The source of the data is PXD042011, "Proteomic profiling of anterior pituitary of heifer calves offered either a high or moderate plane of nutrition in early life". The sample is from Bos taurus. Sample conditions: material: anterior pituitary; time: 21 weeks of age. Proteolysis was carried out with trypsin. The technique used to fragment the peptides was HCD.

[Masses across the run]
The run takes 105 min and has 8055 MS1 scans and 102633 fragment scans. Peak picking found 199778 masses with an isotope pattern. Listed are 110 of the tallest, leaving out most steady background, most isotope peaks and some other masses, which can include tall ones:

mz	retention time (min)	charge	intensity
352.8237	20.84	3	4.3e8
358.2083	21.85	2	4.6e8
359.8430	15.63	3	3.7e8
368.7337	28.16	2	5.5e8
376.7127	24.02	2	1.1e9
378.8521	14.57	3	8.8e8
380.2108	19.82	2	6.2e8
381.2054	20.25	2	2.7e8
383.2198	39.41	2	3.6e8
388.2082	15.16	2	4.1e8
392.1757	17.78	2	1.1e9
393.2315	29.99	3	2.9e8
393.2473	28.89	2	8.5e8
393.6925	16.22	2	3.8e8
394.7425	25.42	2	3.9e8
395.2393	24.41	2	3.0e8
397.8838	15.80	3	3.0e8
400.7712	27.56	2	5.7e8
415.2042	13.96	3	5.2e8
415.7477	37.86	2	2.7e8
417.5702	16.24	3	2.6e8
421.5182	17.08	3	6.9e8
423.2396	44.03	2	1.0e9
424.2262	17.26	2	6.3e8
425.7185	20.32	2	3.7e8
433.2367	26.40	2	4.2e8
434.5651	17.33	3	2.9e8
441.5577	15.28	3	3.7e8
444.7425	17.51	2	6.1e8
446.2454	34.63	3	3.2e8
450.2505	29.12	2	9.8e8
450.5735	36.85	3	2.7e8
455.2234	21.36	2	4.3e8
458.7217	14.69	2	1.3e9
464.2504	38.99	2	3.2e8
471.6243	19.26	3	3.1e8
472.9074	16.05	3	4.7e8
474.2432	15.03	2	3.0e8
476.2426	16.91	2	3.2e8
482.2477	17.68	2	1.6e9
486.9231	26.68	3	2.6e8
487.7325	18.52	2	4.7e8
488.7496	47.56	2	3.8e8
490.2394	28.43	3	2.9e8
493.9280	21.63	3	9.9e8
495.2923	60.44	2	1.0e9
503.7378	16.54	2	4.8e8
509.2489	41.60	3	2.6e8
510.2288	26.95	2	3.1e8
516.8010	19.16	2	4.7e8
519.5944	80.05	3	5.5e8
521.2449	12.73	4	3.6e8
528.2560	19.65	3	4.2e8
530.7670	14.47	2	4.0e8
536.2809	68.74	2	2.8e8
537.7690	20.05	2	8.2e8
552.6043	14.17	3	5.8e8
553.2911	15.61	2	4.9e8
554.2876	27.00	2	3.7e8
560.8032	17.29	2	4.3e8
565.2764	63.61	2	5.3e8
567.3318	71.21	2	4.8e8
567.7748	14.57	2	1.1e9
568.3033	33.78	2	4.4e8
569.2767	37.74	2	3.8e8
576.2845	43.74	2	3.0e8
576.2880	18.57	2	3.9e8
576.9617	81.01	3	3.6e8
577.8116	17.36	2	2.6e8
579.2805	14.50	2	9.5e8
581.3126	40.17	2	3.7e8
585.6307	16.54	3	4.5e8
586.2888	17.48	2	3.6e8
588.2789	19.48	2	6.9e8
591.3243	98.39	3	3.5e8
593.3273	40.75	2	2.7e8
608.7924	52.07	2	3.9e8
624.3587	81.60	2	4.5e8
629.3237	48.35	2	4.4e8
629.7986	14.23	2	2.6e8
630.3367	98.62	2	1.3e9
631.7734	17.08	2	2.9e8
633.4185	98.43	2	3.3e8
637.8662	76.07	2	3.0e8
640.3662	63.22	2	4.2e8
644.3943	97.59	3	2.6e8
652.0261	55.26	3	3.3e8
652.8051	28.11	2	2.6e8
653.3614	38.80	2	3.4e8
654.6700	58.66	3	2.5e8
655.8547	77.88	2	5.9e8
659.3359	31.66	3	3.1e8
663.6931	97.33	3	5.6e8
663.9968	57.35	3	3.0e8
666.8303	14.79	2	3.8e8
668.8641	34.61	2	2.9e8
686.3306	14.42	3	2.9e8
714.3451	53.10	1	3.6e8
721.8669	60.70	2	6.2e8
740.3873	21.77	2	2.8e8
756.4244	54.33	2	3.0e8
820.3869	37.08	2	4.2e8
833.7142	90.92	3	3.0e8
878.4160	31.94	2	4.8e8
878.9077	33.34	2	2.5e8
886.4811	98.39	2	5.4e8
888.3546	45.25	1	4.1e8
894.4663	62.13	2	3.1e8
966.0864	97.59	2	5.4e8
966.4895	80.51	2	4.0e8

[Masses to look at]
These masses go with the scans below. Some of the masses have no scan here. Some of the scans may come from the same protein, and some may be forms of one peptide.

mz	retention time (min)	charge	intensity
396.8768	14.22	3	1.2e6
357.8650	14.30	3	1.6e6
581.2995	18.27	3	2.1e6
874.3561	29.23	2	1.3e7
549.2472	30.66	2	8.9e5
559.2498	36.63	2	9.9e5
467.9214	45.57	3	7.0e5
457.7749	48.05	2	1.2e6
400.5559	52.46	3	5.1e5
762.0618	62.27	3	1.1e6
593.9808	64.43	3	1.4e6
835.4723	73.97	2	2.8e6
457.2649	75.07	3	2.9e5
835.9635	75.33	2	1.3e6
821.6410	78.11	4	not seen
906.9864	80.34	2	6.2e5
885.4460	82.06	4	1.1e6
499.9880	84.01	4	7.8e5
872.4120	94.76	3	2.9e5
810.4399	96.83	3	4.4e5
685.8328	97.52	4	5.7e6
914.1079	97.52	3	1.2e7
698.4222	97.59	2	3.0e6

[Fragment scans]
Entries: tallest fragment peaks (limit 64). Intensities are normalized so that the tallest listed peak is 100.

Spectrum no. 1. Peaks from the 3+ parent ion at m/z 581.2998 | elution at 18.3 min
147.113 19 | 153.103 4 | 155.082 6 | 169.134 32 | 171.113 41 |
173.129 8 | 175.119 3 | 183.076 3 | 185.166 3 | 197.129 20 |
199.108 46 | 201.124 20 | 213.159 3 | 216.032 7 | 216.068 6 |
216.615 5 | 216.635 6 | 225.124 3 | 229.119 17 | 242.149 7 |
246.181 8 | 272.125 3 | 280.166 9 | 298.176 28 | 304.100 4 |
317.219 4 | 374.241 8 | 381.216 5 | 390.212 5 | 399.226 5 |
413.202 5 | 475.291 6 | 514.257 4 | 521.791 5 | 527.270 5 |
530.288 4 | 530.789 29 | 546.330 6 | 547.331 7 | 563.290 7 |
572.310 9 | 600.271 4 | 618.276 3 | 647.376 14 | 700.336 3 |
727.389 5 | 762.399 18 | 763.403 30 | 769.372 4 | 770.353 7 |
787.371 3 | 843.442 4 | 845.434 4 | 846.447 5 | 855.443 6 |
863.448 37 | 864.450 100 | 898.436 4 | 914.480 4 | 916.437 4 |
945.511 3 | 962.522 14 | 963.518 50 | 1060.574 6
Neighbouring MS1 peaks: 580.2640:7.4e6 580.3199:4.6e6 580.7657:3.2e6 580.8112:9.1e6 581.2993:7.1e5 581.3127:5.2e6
Peak identities: 175.119 = y1, 390.212 = y4, 527.270 = y5, 727.389 = y7, 855.443 = y8, 242.149 = b2, 225.124 = b2-17
First choice: LQESTQTVQSLHGSAR (high, 90%)
Source protein: Serine/threonine-protein kinase MRCK beta (CDC42BPB, E1BP72)

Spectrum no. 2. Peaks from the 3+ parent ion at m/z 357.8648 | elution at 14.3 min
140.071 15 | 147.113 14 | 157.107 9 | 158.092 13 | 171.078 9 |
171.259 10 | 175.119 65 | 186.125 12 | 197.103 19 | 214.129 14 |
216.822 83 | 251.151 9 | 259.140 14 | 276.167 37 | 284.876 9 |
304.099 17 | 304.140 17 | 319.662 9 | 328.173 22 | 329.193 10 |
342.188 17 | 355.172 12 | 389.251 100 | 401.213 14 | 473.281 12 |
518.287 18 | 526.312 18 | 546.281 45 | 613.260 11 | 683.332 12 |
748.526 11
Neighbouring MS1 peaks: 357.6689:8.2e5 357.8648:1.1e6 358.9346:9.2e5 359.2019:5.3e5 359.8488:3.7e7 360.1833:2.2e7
Peak identities: 175.119 = y1, 276.167 = y2, 389.251 = y3, 526.312 = y4, 214.129 = b2, 342.188 = b3, 546.281 = b5, 683.332 = b6, 157.107 = y1-18, 158.092 = y1-17, 259.140 = y2-17, 186.125 = y3-18^2, 197.103 = b2-17, 518.287 = a5, 251.151 = internal-HL
First choice: GRQFGHLTR (very high, 99%)
Source protein: Cytochrome b-c1 complex subunit 8 (UQCRQ, P13271)

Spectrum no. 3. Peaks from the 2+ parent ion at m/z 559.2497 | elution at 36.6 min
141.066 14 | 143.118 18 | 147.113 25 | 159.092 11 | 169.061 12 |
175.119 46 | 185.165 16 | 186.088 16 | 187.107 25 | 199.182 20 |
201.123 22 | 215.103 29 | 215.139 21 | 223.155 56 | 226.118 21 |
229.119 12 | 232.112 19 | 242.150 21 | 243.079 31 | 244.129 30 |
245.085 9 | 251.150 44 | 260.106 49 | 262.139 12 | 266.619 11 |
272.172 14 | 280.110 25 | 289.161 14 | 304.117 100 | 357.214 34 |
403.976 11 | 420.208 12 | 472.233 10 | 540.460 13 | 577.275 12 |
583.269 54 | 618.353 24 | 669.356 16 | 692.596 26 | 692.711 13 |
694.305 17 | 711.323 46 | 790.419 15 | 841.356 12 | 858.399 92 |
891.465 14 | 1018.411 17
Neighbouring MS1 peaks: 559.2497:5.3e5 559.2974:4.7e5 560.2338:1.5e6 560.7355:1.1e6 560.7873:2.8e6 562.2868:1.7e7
Peak identities: 175.119 = y1, 289.161 = y2, 420.208 = y3, 583.269 = y4, 711.323 = y5, 858.399 = y6, 1018.411 = y7, 260.106 = b2, 694.305 = y5-17, 841.356 = y6-17, 232.112 = a2
First choice: VC(cam)FQYMNR (very high, 99%)
Source protein: Protein-arginine deiminase (PADI2, A0ABI0NS39)

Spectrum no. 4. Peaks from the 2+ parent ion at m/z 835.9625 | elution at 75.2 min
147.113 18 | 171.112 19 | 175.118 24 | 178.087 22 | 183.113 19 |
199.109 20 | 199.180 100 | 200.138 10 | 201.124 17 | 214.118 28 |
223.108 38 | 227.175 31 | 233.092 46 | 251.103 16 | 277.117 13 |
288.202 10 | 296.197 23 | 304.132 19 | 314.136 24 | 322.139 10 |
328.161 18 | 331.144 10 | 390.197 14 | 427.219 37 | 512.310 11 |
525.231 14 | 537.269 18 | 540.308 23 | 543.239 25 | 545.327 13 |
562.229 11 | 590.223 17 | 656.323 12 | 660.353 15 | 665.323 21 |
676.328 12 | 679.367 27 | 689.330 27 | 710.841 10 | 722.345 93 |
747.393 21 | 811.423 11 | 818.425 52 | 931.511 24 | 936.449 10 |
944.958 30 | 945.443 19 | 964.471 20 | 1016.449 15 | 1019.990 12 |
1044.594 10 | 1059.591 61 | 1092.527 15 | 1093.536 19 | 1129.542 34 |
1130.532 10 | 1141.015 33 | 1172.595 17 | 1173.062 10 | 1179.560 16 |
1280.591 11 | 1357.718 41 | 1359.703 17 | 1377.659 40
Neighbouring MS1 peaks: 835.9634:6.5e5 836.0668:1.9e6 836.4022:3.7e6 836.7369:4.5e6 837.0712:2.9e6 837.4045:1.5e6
Peak identities: 147.113 = y1, 545.327 = y5, 660.353 = y6, 747.393 = y7, 818.425 = y8, 931.511 = y9, 1044.594 = y10, 1357.718 = y13, 679.367 = y13^2, 201.124 = b2, 512.310 = b5, 183.113 = b2-18, 296.197 = b3-18
First choice: VTIPTDLIASN(deam)GEVIK (very high, 98%)
Source protein: Dystroglycan 1 (DAG1, O18738)

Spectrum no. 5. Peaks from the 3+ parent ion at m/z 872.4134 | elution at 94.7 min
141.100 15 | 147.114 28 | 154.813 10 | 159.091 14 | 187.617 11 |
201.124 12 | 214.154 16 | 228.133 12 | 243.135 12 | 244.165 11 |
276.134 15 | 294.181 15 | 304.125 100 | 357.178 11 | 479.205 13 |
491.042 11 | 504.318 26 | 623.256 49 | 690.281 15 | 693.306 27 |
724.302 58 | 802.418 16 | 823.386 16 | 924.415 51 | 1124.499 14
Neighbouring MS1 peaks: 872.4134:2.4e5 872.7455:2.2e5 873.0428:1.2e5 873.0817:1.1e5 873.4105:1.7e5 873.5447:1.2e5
Peak identities: 479.205 = y4, 623.256 = y6, 724.302 = y7, 823.386 = y8, 924.415 = y9, 276.134 = b3, 802.418 = b8
First choice: GAFVNALEPDFQAMSITVTGSGSC(cam)R (high, 90%)
Source protein: Dystroglycan 1 (DAG1, O18738)

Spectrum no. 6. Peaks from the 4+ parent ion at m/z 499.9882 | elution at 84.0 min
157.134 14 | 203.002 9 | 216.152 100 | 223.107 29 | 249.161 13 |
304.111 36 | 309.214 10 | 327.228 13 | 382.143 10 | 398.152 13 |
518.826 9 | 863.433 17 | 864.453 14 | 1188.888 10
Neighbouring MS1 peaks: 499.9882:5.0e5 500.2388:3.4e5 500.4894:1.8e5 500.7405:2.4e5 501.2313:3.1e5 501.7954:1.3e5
Peak identities: 863.433 = y7, 382.143 = b3
First choice: MSYLELMEHPFFTSHK (low, 60%)
Source protein: mitogen-activated protein kinase kinase (MAP2K3, A4IFH7), if the peptide is right

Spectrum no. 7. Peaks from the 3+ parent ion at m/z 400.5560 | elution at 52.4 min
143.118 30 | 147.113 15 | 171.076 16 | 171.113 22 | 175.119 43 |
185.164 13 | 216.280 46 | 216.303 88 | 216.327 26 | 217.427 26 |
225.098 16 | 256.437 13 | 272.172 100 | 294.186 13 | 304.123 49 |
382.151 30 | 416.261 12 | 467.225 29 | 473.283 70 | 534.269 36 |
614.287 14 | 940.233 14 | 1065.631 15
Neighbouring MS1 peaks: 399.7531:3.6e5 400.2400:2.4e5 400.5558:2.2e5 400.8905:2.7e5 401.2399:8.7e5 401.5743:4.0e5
Peak identities: 175.119 = y1, 416.261 = y3, 473.283 = y4, 225.098 = b2, 467.225 = b4, 614.287 = b5
First choice: SHLEFLGQLR (very high, 99%)
Source protein: Kinesin light chain 3 (KLC3, Q2TBQ9)

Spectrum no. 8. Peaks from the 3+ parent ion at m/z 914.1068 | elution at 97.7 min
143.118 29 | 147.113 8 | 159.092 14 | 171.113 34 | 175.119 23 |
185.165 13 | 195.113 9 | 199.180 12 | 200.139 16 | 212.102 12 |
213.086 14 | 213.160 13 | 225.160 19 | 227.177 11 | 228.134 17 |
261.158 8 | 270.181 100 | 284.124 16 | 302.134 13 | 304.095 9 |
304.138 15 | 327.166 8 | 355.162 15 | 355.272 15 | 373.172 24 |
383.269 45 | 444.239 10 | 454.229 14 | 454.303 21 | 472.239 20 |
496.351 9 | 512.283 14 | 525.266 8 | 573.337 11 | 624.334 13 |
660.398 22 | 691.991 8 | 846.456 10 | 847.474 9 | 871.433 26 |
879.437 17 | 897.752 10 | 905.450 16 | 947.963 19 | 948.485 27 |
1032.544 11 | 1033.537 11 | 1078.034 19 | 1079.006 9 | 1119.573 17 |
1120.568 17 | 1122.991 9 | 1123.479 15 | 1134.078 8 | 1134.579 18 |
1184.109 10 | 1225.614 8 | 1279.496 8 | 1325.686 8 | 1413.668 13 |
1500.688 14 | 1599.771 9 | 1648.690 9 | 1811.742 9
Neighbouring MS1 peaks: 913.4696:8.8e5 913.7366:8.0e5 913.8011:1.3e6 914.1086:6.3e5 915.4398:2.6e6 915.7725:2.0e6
Peak identities: 147.113 = y1, 512.283 = y4, 871.433 = y7, 1279.496 = y8, 1648.690 = y11, 1122.991 = y16^2, 171.113 = b2, 270.181 = b3, 383.269 = b4, 496.351 = b5, 143.118 = a2, 355.272 = a4
First choice: GLVLIAFSQYLQQC(gsh)PFDEHVK (high, 90%)
Source protein: Albumin (ALB, P02769)

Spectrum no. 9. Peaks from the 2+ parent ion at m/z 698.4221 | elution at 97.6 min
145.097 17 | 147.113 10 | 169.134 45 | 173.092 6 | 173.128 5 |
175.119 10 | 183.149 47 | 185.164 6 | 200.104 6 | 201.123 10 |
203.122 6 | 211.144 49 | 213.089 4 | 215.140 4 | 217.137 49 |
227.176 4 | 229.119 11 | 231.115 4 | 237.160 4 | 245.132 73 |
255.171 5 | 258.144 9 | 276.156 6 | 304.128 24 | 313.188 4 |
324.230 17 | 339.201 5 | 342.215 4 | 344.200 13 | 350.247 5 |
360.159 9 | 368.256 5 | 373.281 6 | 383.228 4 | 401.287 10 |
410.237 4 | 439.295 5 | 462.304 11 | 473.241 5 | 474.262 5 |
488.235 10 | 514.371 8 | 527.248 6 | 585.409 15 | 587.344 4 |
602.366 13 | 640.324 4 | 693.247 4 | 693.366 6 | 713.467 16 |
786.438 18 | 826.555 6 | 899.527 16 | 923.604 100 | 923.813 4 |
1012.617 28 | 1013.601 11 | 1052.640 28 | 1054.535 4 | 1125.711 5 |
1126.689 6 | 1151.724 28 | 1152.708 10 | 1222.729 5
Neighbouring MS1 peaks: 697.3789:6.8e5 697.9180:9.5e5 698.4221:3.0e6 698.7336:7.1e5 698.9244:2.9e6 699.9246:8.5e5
Peak identities: 175.119 = y1, 401.287 = y3, 514.371 = y4, 585.409 = y5, 713.467 = y6, 826.555 = y7, 923.604 = y8, 462.304 = y8^2, 1052.640 = y9, 1151.724 = y10, 245.132 = b2, 344.200 = b3, 473.241 = b4, 217.137 = a2, 183.149 = internal-PL-28, 200.104 = internal-QA, 201.123 = internal-VE-28, 203.122 = internal-MV-28, 211.144 = internal-PL, 227.176 = internal-IL, 229.119 = internal-VE, 231.115 = internal-MV, 313.188 = internal-LQA, 339.201 = internal-PLQ, 360.159 = internal-MVE, 410.237 = internal-PLQA
First choice: LMVEPLQAILIR (very high, 99%)
Source protein: Cullin-2 (CUL2, Q08DE9)

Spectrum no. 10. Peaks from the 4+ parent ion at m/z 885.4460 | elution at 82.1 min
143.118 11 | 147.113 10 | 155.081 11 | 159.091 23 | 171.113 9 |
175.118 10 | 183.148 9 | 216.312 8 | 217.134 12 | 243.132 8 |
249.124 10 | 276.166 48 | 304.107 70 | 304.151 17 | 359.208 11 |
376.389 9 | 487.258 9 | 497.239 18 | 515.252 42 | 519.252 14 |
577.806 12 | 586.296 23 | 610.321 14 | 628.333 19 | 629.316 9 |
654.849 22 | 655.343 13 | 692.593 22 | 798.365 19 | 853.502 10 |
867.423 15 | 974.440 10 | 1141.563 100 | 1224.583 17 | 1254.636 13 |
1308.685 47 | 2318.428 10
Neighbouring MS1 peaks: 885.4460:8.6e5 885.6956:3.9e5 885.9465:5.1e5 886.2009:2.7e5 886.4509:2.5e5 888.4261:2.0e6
Peak identities: 175.118 = y1, 276.166 = y2, 519.252 = y5, 577.806 = y12^2, 1308.685 = y14, 654.849 = y14^2, 515.252 = b5, 586.296 = b6, 798.365 = b8, 1224.583 = b12, 217.134 = a2, 159.091 = W immonium
First choice: FPAAQAPDPSEIPKIETDHWPGPPSLAAVGADTR (high, 90%)
Source protein: Actin binding LIM protein 1 (ABLIM1, A0A3Q1MQ81)

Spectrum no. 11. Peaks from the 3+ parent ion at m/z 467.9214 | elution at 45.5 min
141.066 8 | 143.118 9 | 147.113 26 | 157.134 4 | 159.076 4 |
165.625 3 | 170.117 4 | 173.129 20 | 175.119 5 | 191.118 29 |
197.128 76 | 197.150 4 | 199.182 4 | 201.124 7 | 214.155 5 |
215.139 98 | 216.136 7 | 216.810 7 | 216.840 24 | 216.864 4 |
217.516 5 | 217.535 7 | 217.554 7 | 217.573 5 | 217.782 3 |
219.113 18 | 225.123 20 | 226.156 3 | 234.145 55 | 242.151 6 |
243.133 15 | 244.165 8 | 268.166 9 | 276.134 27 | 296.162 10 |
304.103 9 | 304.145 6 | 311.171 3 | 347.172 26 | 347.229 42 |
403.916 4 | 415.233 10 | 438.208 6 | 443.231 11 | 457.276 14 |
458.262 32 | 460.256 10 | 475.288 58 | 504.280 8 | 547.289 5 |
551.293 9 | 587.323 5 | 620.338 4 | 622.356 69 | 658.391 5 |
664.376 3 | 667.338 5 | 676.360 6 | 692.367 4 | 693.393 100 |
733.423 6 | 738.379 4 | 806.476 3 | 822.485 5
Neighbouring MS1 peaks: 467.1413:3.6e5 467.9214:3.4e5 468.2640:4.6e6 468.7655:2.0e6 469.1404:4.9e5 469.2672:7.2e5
Peak identities: 175.119 = y1, 504.280 = y4, 667.338 = y5, 738.379 = y6, 415.233 = y11^3, 159.076 = b2, 438.208 = b5, 551.293 = b6, 664.376 = b7, 141.066 = b2-18
First choice: SAHAAIIAYDLTR (high, 90%)
Source protein: Ras-related protein Rab-19 (RAB19, Q3ZC27)

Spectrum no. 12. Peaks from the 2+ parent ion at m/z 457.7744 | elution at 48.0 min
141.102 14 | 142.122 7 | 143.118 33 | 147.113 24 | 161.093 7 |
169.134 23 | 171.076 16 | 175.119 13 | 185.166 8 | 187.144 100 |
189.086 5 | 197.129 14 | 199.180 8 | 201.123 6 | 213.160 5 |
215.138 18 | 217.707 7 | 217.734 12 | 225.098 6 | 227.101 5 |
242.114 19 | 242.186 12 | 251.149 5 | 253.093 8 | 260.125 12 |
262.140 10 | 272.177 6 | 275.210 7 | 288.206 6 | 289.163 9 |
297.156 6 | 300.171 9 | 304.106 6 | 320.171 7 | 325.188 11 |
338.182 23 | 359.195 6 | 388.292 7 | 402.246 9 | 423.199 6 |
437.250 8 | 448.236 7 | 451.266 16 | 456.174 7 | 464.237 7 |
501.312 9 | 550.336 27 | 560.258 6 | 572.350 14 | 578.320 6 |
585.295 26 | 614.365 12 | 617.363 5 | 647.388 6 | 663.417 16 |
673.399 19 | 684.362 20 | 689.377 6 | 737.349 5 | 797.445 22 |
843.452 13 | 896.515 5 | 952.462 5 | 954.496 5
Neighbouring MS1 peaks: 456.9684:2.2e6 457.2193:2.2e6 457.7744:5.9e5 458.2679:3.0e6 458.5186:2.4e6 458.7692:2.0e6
Peak identities: 175.119 = y1, 289.163 = y3, 402.246 = y4, 501.312 = y5, 572.350 = y6, 673.399 = y7, 325.188 = b4-18
First choice: GALTAVLGGR (moderate, 80%); LQTVAGLGR (very low, 10%)
More than one peptide fits the precursor and some of the fragments.
Source protein: Nudix hydrolase 18 (NUDT18, F1N0N5), if the peptide is right
Looks chimeric with: ISHLVLPVQPENDLKK (4+), giving 147.113 = y1, 201.123 = b2, 275.210 = y2, 338.182 = b3, 388.292 = y3, 451.266 = b4, 550.336 = b5, 617.363 = y5, 663.417 = b6, 843.452 = y7

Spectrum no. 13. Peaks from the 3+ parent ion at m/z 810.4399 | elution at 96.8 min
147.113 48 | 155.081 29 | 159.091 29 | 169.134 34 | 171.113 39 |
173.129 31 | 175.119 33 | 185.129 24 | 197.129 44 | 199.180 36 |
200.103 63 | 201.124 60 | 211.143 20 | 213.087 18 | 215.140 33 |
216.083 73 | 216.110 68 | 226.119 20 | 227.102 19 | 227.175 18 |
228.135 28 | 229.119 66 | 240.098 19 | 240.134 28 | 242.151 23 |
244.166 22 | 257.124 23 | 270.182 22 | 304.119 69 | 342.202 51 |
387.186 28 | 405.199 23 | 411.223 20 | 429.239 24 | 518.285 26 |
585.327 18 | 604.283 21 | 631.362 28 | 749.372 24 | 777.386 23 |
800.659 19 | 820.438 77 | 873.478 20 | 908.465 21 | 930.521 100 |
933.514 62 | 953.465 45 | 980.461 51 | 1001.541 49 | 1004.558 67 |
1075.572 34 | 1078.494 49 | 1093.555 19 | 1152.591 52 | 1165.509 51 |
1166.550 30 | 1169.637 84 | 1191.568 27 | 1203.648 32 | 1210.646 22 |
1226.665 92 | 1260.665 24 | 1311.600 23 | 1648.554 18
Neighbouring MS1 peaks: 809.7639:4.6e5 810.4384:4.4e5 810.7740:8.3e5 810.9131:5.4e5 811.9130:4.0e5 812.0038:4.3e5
Peak identities: 147.113 = y1, 405.199 = y3, 518.285 = y4, 631.362 = y5, 873.478 = y7, 930.521 = y8, 1001.541 = y9, 1169.637 = y11, 585.327 = y11^2, 1226.665 = y12, 171.113 = b2, 242.151 = b3, 820.438 = b9, 933.514 = b10, 1004.558 = b11, 1075.572 = b12, 1203.648 = b13, 1260.665 = b14, 387.186 = y3-18, 200.103 = internal-AAG, 226.119 = internal-GPA, 240.134 = internal-PAA, 257.124 = internal-AQG
First choice: GLAGHLAEALAAQGPAAGLELLEEK (very high, 99%)
Source protein: Kinesin light chain 3 (KLC3, Q2TBQ9)

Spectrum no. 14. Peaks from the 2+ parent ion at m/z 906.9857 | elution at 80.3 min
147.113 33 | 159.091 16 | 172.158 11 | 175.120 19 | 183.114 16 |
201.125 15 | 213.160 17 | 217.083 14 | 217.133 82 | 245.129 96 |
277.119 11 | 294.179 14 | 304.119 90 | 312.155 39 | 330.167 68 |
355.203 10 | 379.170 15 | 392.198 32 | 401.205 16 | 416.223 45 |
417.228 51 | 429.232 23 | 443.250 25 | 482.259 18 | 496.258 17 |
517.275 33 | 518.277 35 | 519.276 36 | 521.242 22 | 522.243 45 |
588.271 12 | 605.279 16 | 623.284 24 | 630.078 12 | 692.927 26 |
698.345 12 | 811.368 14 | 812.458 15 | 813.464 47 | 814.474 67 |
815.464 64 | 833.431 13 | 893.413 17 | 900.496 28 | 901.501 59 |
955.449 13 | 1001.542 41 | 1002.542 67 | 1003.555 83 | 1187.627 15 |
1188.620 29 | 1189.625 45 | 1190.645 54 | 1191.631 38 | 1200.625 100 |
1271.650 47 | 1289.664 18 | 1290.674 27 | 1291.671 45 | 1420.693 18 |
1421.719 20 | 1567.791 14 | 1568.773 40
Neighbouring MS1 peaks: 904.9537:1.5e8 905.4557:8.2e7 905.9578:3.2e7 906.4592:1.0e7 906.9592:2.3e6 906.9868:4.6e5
Peak identities: 147.113 = y1, 833.431 = y7, 1200.625 = y11, 1271.650 = y12, 201.125 = b2, 330.167 = b3, 443.250 = b4, 1567.791 = b15, 183.114 = b2-18, 312.155 = b3-18, 159.091 = W immonium
First choice: LSELVAPGNVQWMAAVK (very high, 99%)
Source protein: Serine/threonine-protein kinase MRCK beta (CDC42BPB, E1BP72)

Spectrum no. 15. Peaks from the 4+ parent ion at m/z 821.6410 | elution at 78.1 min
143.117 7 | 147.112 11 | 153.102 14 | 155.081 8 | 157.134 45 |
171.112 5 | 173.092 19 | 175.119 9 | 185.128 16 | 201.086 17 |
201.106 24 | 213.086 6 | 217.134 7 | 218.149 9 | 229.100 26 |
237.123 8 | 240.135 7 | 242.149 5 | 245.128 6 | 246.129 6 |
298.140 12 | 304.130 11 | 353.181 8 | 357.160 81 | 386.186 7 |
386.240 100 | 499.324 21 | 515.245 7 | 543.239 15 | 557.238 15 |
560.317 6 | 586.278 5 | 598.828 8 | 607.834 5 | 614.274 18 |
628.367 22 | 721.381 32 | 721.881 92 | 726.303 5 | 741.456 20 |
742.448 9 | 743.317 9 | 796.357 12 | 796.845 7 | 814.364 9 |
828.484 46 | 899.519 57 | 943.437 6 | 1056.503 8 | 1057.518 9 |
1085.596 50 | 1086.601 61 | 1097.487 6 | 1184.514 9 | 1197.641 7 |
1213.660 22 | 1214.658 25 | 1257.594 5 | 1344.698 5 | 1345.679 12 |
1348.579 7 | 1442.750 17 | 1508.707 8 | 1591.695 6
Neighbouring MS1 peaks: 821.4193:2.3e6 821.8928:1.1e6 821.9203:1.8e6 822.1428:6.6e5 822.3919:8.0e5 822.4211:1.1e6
Peak identities: 175.119 = y1, 560.317 = y4, 1097.487 = y9, 1184.514 = y10, 1591.695 = y13, 796.357 = y13^2, 185.128 = b2, 1056.503 = b9-17, 157.134 = a2
First choice: AIYDIERPDLITYEPFYSSGYDDKQER (low, 60%)
Source protein: Actin binding LIM protein 1 (ABLIM1, A0A3Q1MQ81), if the peptide is right

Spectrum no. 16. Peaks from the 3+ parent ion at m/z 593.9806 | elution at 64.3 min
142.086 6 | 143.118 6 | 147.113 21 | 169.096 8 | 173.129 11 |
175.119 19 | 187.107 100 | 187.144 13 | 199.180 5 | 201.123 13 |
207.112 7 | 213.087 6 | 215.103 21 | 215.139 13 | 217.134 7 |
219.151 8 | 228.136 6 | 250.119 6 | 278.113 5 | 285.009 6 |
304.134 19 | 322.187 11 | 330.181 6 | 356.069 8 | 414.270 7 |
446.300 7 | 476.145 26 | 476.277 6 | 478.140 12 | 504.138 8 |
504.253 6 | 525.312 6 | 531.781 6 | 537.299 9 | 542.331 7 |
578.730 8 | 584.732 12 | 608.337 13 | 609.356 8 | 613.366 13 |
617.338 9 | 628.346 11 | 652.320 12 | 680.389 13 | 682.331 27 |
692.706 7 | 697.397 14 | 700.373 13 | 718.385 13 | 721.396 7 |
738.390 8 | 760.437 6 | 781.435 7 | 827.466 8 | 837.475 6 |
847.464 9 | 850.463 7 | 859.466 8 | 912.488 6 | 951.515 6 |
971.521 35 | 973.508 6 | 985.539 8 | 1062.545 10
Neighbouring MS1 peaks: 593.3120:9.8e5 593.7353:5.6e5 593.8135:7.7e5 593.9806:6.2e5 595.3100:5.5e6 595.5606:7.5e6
Peak identities: 147.113 = y1, 537.299 = y4, 608.337 = y5, 850.463 = y7, 1062.545 = y9, 531.781 = y9^2, 504.253 = b4, 617.338 = b5, 718.385 = b6, 700.373 = b6-18
First choice: PSRYITPDELANLYK (high, 90%)
Source protein: Alpha-enolase (ENO1, Q9XSJ4)

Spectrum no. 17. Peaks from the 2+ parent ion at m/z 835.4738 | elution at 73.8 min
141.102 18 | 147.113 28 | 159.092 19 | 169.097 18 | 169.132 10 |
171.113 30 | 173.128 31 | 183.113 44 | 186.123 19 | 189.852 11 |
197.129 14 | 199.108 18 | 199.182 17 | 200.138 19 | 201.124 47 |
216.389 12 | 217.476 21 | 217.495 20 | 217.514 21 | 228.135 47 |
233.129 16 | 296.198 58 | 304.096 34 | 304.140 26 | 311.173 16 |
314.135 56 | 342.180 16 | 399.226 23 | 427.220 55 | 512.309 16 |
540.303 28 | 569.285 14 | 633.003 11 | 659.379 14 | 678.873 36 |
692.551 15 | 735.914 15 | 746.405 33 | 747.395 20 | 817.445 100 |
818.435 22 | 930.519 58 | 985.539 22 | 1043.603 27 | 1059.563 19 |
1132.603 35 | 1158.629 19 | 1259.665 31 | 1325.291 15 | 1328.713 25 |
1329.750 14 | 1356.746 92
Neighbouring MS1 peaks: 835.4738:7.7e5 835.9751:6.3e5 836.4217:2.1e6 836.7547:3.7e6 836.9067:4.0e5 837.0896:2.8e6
Relative to scan 4, this peptide measures about 0.98 Da lighter. Recurring here: scan 4's b2, b5 and y1. Shifted by that mass: scan 4's y6 to 659.379, y7 to 746.405, y8 to 817.445, y9 to 930.519, y10 to 1043.603.
Peak identities: 147.113 = y1, 659.379 = y6, 746.405 = y7, 817.445 = y8, 930.519 = y9, 1043.603 = y10, 1158.629 = y11, 1259.665 = y12, 1356.746 = y13, 678.873 = y13^2, 201.124 = b2, 512.309 = b5, 183.113 = b2-18, 296.198 = b3-18, 173.128 = a2, 171.113 = internal-PT-28, 199.108 = internal-PT, 314.135 = internal-PTD, 399.226 = internal-GEVI, 427.220 = internal-IPTD, 540.303 = internal-PTDLI
First choice: VTIPTDLIASNGEVIK (very high, 99%)
Source protein: Dystroglycan 1 (DAG1, O18738)

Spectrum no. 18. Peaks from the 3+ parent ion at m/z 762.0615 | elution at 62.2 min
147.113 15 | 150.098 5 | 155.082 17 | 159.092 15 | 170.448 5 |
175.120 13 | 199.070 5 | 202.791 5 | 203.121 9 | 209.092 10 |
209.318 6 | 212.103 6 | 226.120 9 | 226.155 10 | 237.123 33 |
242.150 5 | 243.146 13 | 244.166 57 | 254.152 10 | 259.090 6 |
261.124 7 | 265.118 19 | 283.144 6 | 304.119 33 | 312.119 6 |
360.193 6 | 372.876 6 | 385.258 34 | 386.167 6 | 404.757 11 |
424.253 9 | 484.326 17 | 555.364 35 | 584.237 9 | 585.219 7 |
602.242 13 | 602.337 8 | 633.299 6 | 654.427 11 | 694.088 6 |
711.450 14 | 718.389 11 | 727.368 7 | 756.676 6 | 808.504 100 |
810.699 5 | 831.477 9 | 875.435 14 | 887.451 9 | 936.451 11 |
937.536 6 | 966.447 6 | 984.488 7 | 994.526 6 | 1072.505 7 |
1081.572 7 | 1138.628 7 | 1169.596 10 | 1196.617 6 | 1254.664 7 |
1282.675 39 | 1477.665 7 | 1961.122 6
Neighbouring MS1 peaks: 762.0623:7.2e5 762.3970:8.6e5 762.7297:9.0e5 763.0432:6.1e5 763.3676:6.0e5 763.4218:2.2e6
Peak identities: 175.120 = y1, 385.258 = y3, 484.326 = y4, 555.364 = y5, 654.427 = y6, 711.450 = y7, 808.504 = y8, 404.757 = y8^2, 937.536 = y9, 1138.628 = y12, 243.146 = b2, 602.337 = b5, 875.435 = b7, 226.120 = b2-17, 254.152 = internal-PGV, 360.193 = internal-PYV, 386.167 = internal-PSSGG, 159.092 = W immonium
First choice: NKPYVSWPSSGGSEPGVAVPLR (very high, 99%)
Source protein: Serine/threonine-protein kinase MRCK beta (CDC42BPB, E1BP72)

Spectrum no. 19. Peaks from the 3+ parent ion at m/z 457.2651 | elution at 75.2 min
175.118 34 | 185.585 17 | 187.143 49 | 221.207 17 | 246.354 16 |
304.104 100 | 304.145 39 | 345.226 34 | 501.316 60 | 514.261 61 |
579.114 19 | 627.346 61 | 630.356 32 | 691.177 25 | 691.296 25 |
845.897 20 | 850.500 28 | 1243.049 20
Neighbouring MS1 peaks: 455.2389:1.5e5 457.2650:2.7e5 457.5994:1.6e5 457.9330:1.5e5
Peak identities: 175.118 = y1, 345.226 = y3, 501.316 = y5, 630.356 = y6, 514.261 = b4, 627.346 = b5
First choice: RLEDILEGVGLR (very high, 99%)
Source protein: Haloacid dehalogenase-like hydrolase domain-containing protein 3 (HDHD3, Q5E9D6)

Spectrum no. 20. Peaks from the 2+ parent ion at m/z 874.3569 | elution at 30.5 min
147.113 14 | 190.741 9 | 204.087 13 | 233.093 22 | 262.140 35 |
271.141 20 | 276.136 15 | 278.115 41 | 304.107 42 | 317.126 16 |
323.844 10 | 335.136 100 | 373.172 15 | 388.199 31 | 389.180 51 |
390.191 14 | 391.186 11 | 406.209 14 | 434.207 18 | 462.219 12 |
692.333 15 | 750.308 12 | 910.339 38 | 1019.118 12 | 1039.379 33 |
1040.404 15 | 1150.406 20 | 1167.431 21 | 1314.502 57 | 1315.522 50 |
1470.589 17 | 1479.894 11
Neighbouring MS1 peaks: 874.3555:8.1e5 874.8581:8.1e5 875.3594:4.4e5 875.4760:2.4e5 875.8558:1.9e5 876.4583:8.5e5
Peak identities: 147.113 = y1, 262.140 = y2, 391.186 = y3, 462.219 = y4, 750.308 = y6, 910.339 = y7, 1039.379 = y8, 1167.431 = y9, 1314.502 = y10, 1470.589 = y12, 278.115 = b2, 335.136 = b3, 434.207 = b4, 373.172 = y3-18, 1150.406 = y9-17, 317.126 = b3-18, 406.209 = a4, 271.141 = internal-NGV, 276.136 = internal-FQ
First choice: YNGVFQEC(cam)C(cam)QAEDK (very high, 99%)
Source protein: Albumin (ALB, P02769)

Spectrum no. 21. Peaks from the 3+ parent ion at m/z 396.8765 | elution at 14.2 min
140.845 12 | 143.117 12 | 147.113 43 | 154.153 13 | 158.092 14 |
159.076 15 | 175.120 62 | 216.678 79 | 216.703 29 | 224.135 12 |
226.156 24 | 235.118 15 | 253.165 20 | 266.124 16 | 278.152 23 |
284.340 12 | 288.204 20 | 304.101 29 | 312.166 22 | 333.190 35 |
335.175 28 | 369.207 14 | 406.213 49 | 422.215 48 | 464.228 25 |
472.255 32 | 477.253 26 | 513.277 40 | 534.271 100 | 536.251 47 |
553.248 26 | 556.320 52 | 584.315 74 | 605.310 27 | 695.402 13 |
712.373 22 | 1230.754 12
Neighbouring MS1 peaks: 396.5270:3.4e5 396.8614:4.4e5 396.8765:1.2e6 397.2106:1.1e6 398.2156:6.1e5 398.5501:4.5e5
Peak identities: 147.113 = y1, 278.152 = y2, 335.175 = y3, 406.213 = y4, 477.253 = y5, 534.271 = y6, 605.310 = y7, 513.277 = b5, 584.315 = b6, 712.373 = b8, 253.165 = b2-17, 556.320 = a6
First choice: LRGEGAAGAAGMK (very high, 99%)
Source protein: Kinesin light chain 3 (KLC3, Q2TBQ9)

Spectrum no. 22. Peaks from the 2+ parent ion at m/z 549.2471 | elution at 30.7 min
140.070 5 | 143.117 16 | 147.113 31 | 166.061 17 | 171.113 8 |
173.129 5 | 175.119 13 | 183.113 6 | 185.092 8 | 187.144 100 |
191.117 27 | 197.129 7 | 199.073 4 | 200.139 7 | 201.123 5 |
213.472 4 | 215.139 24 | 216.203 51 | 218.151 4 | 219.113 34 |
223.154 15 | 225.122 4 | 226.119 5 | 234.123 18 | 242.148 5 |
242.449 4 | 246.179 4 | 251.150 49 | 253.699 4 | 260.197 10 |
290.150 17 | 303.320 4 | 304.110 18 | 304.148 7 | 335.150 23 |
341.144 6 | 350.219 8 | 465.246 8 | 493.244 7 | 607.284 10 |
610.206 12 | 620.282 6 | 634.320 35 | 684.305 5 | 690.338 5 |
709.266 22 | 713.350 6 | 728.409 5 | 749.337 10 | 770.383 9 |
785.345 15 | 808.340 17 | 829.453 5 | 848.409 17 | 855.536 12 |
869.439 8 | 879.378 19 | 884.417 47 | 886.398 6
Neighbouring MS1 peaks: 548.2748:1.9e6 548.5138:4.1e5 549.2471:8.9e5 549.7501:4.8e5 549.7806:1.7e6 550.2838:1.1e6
Peak identities: 175.119 = y1, 335.150 = y2, 610.206 = y4, 709.266 = y5, 808.340 = y6, 879.378 = y7, 219.113 = b2, 290.150 = b3, 191.117 = a2
First choice: AFAVVC(cam)DC(cam)R (very high, 99%)
Source protein: Serine/threonine-protein kinase MRCK beta (CDC42BPB, E1BP72)
Looks chimeric with: LHVDPENFK (2+), giving 147.113 = y1, 251.150 = b2, 350.219 = b3, 465.246 = b4, 634.320 = y5, 848.409 = y7

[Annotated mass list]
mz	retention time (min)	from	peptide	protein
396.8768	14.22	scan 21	LRGEGAAGAAGMK	KLC3
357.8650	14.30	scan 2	GRQFGHLTR	UQCRQ
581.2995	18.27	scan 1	LQESTQTVQSLHGSAR	CDC42BPB
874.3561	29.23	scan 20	YNGVFQEC(cam)C(cam)QAEDK	ALB
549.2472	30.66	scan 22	AFAVVC(cam)DC(cam)R	CDC42BPB
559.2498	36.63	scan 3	VC(cam)FQYMNR	PADI2
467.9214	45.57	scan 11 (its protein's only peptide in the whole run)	SAHAAIIAYDLTR	RAB19 (rests on one peptide)
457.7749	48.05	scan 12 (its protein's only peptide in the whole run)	GALTAVLGGR (uncertain)	NUDT18, if the peptide is right (rests on one peptide)
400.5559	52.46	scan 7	SHLEFLGQLR	KLC3
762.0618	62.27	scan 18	NKPYVSWPSSGGSEPGVAVPLR	CDC42BPB
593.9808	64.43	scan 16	PSRYITPDELANLYK	ENO1
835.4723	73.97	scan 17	VTIPTDLIASNGEVIK	DAG1
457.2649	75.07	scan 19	RLEDILEGVGLR	HDHD3
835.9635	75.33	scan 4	VTIPTDLIASN(deam)GEVIK	DAG1
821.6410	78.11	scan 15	AIYDIERPDLITYEPFYSSGYDDKQER (uncertain)	ABLIM1, if the peptide is right
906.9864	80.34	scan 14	LSELVAPGNVQWMAAVK	CDC42BPB
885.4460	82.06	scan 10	FPAAQAPDPSEIPKIETDHWPGPPSLAAVGADTR	ABLIM1
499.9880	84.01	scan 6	MSYLELMEHPFFTSHK (uncertain)	MAP2K3, if the peptide is right
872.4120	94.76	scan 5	GAFVNALEPDFQAMSITVTGSGSC(cam)R	DAG1
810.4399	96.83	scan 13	GLAGHLAEALAAQGPAAGLELLEEK	KLC3
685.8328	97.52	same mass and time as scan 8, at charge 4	GLVLIAFSQYLQQC(gsh)PFDEHVK	ALB
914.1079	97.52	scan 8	GLVLIAFSQYLQQC(gsh)PFDEHVK	ALB
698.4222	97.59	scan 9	LMVEPLQAILIR	CUL2

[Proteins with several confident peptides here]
- Scans 1, 14, 18 and 22: 4 peptides of Serine/threonine-protein kinase MRCK beta (CDC42BPB, E1BP72). These scans cover residues 461-476, 1118-1126, 1368-1384 and 1636-1657 of its 1712 residues.
- Scans 4, 5 and 17: 2 peptides of Dystroglycan 1 (DAG1, O18738). These scans cover residues 80-95 and 690-714 of its 895 residues.
- Scans 7, 13 and 21: 3 peptides of Kinesin light chain 3 (KLC3, Q2TBQ9). These scans cover residues 43-67, 145-154 and 451-463 of its 505 residues.
- Scans 8 and 20: 2 peptides of Albumin (ALB, P02769). These scans cover residues 45-65 and 184-197 of its 607 residues.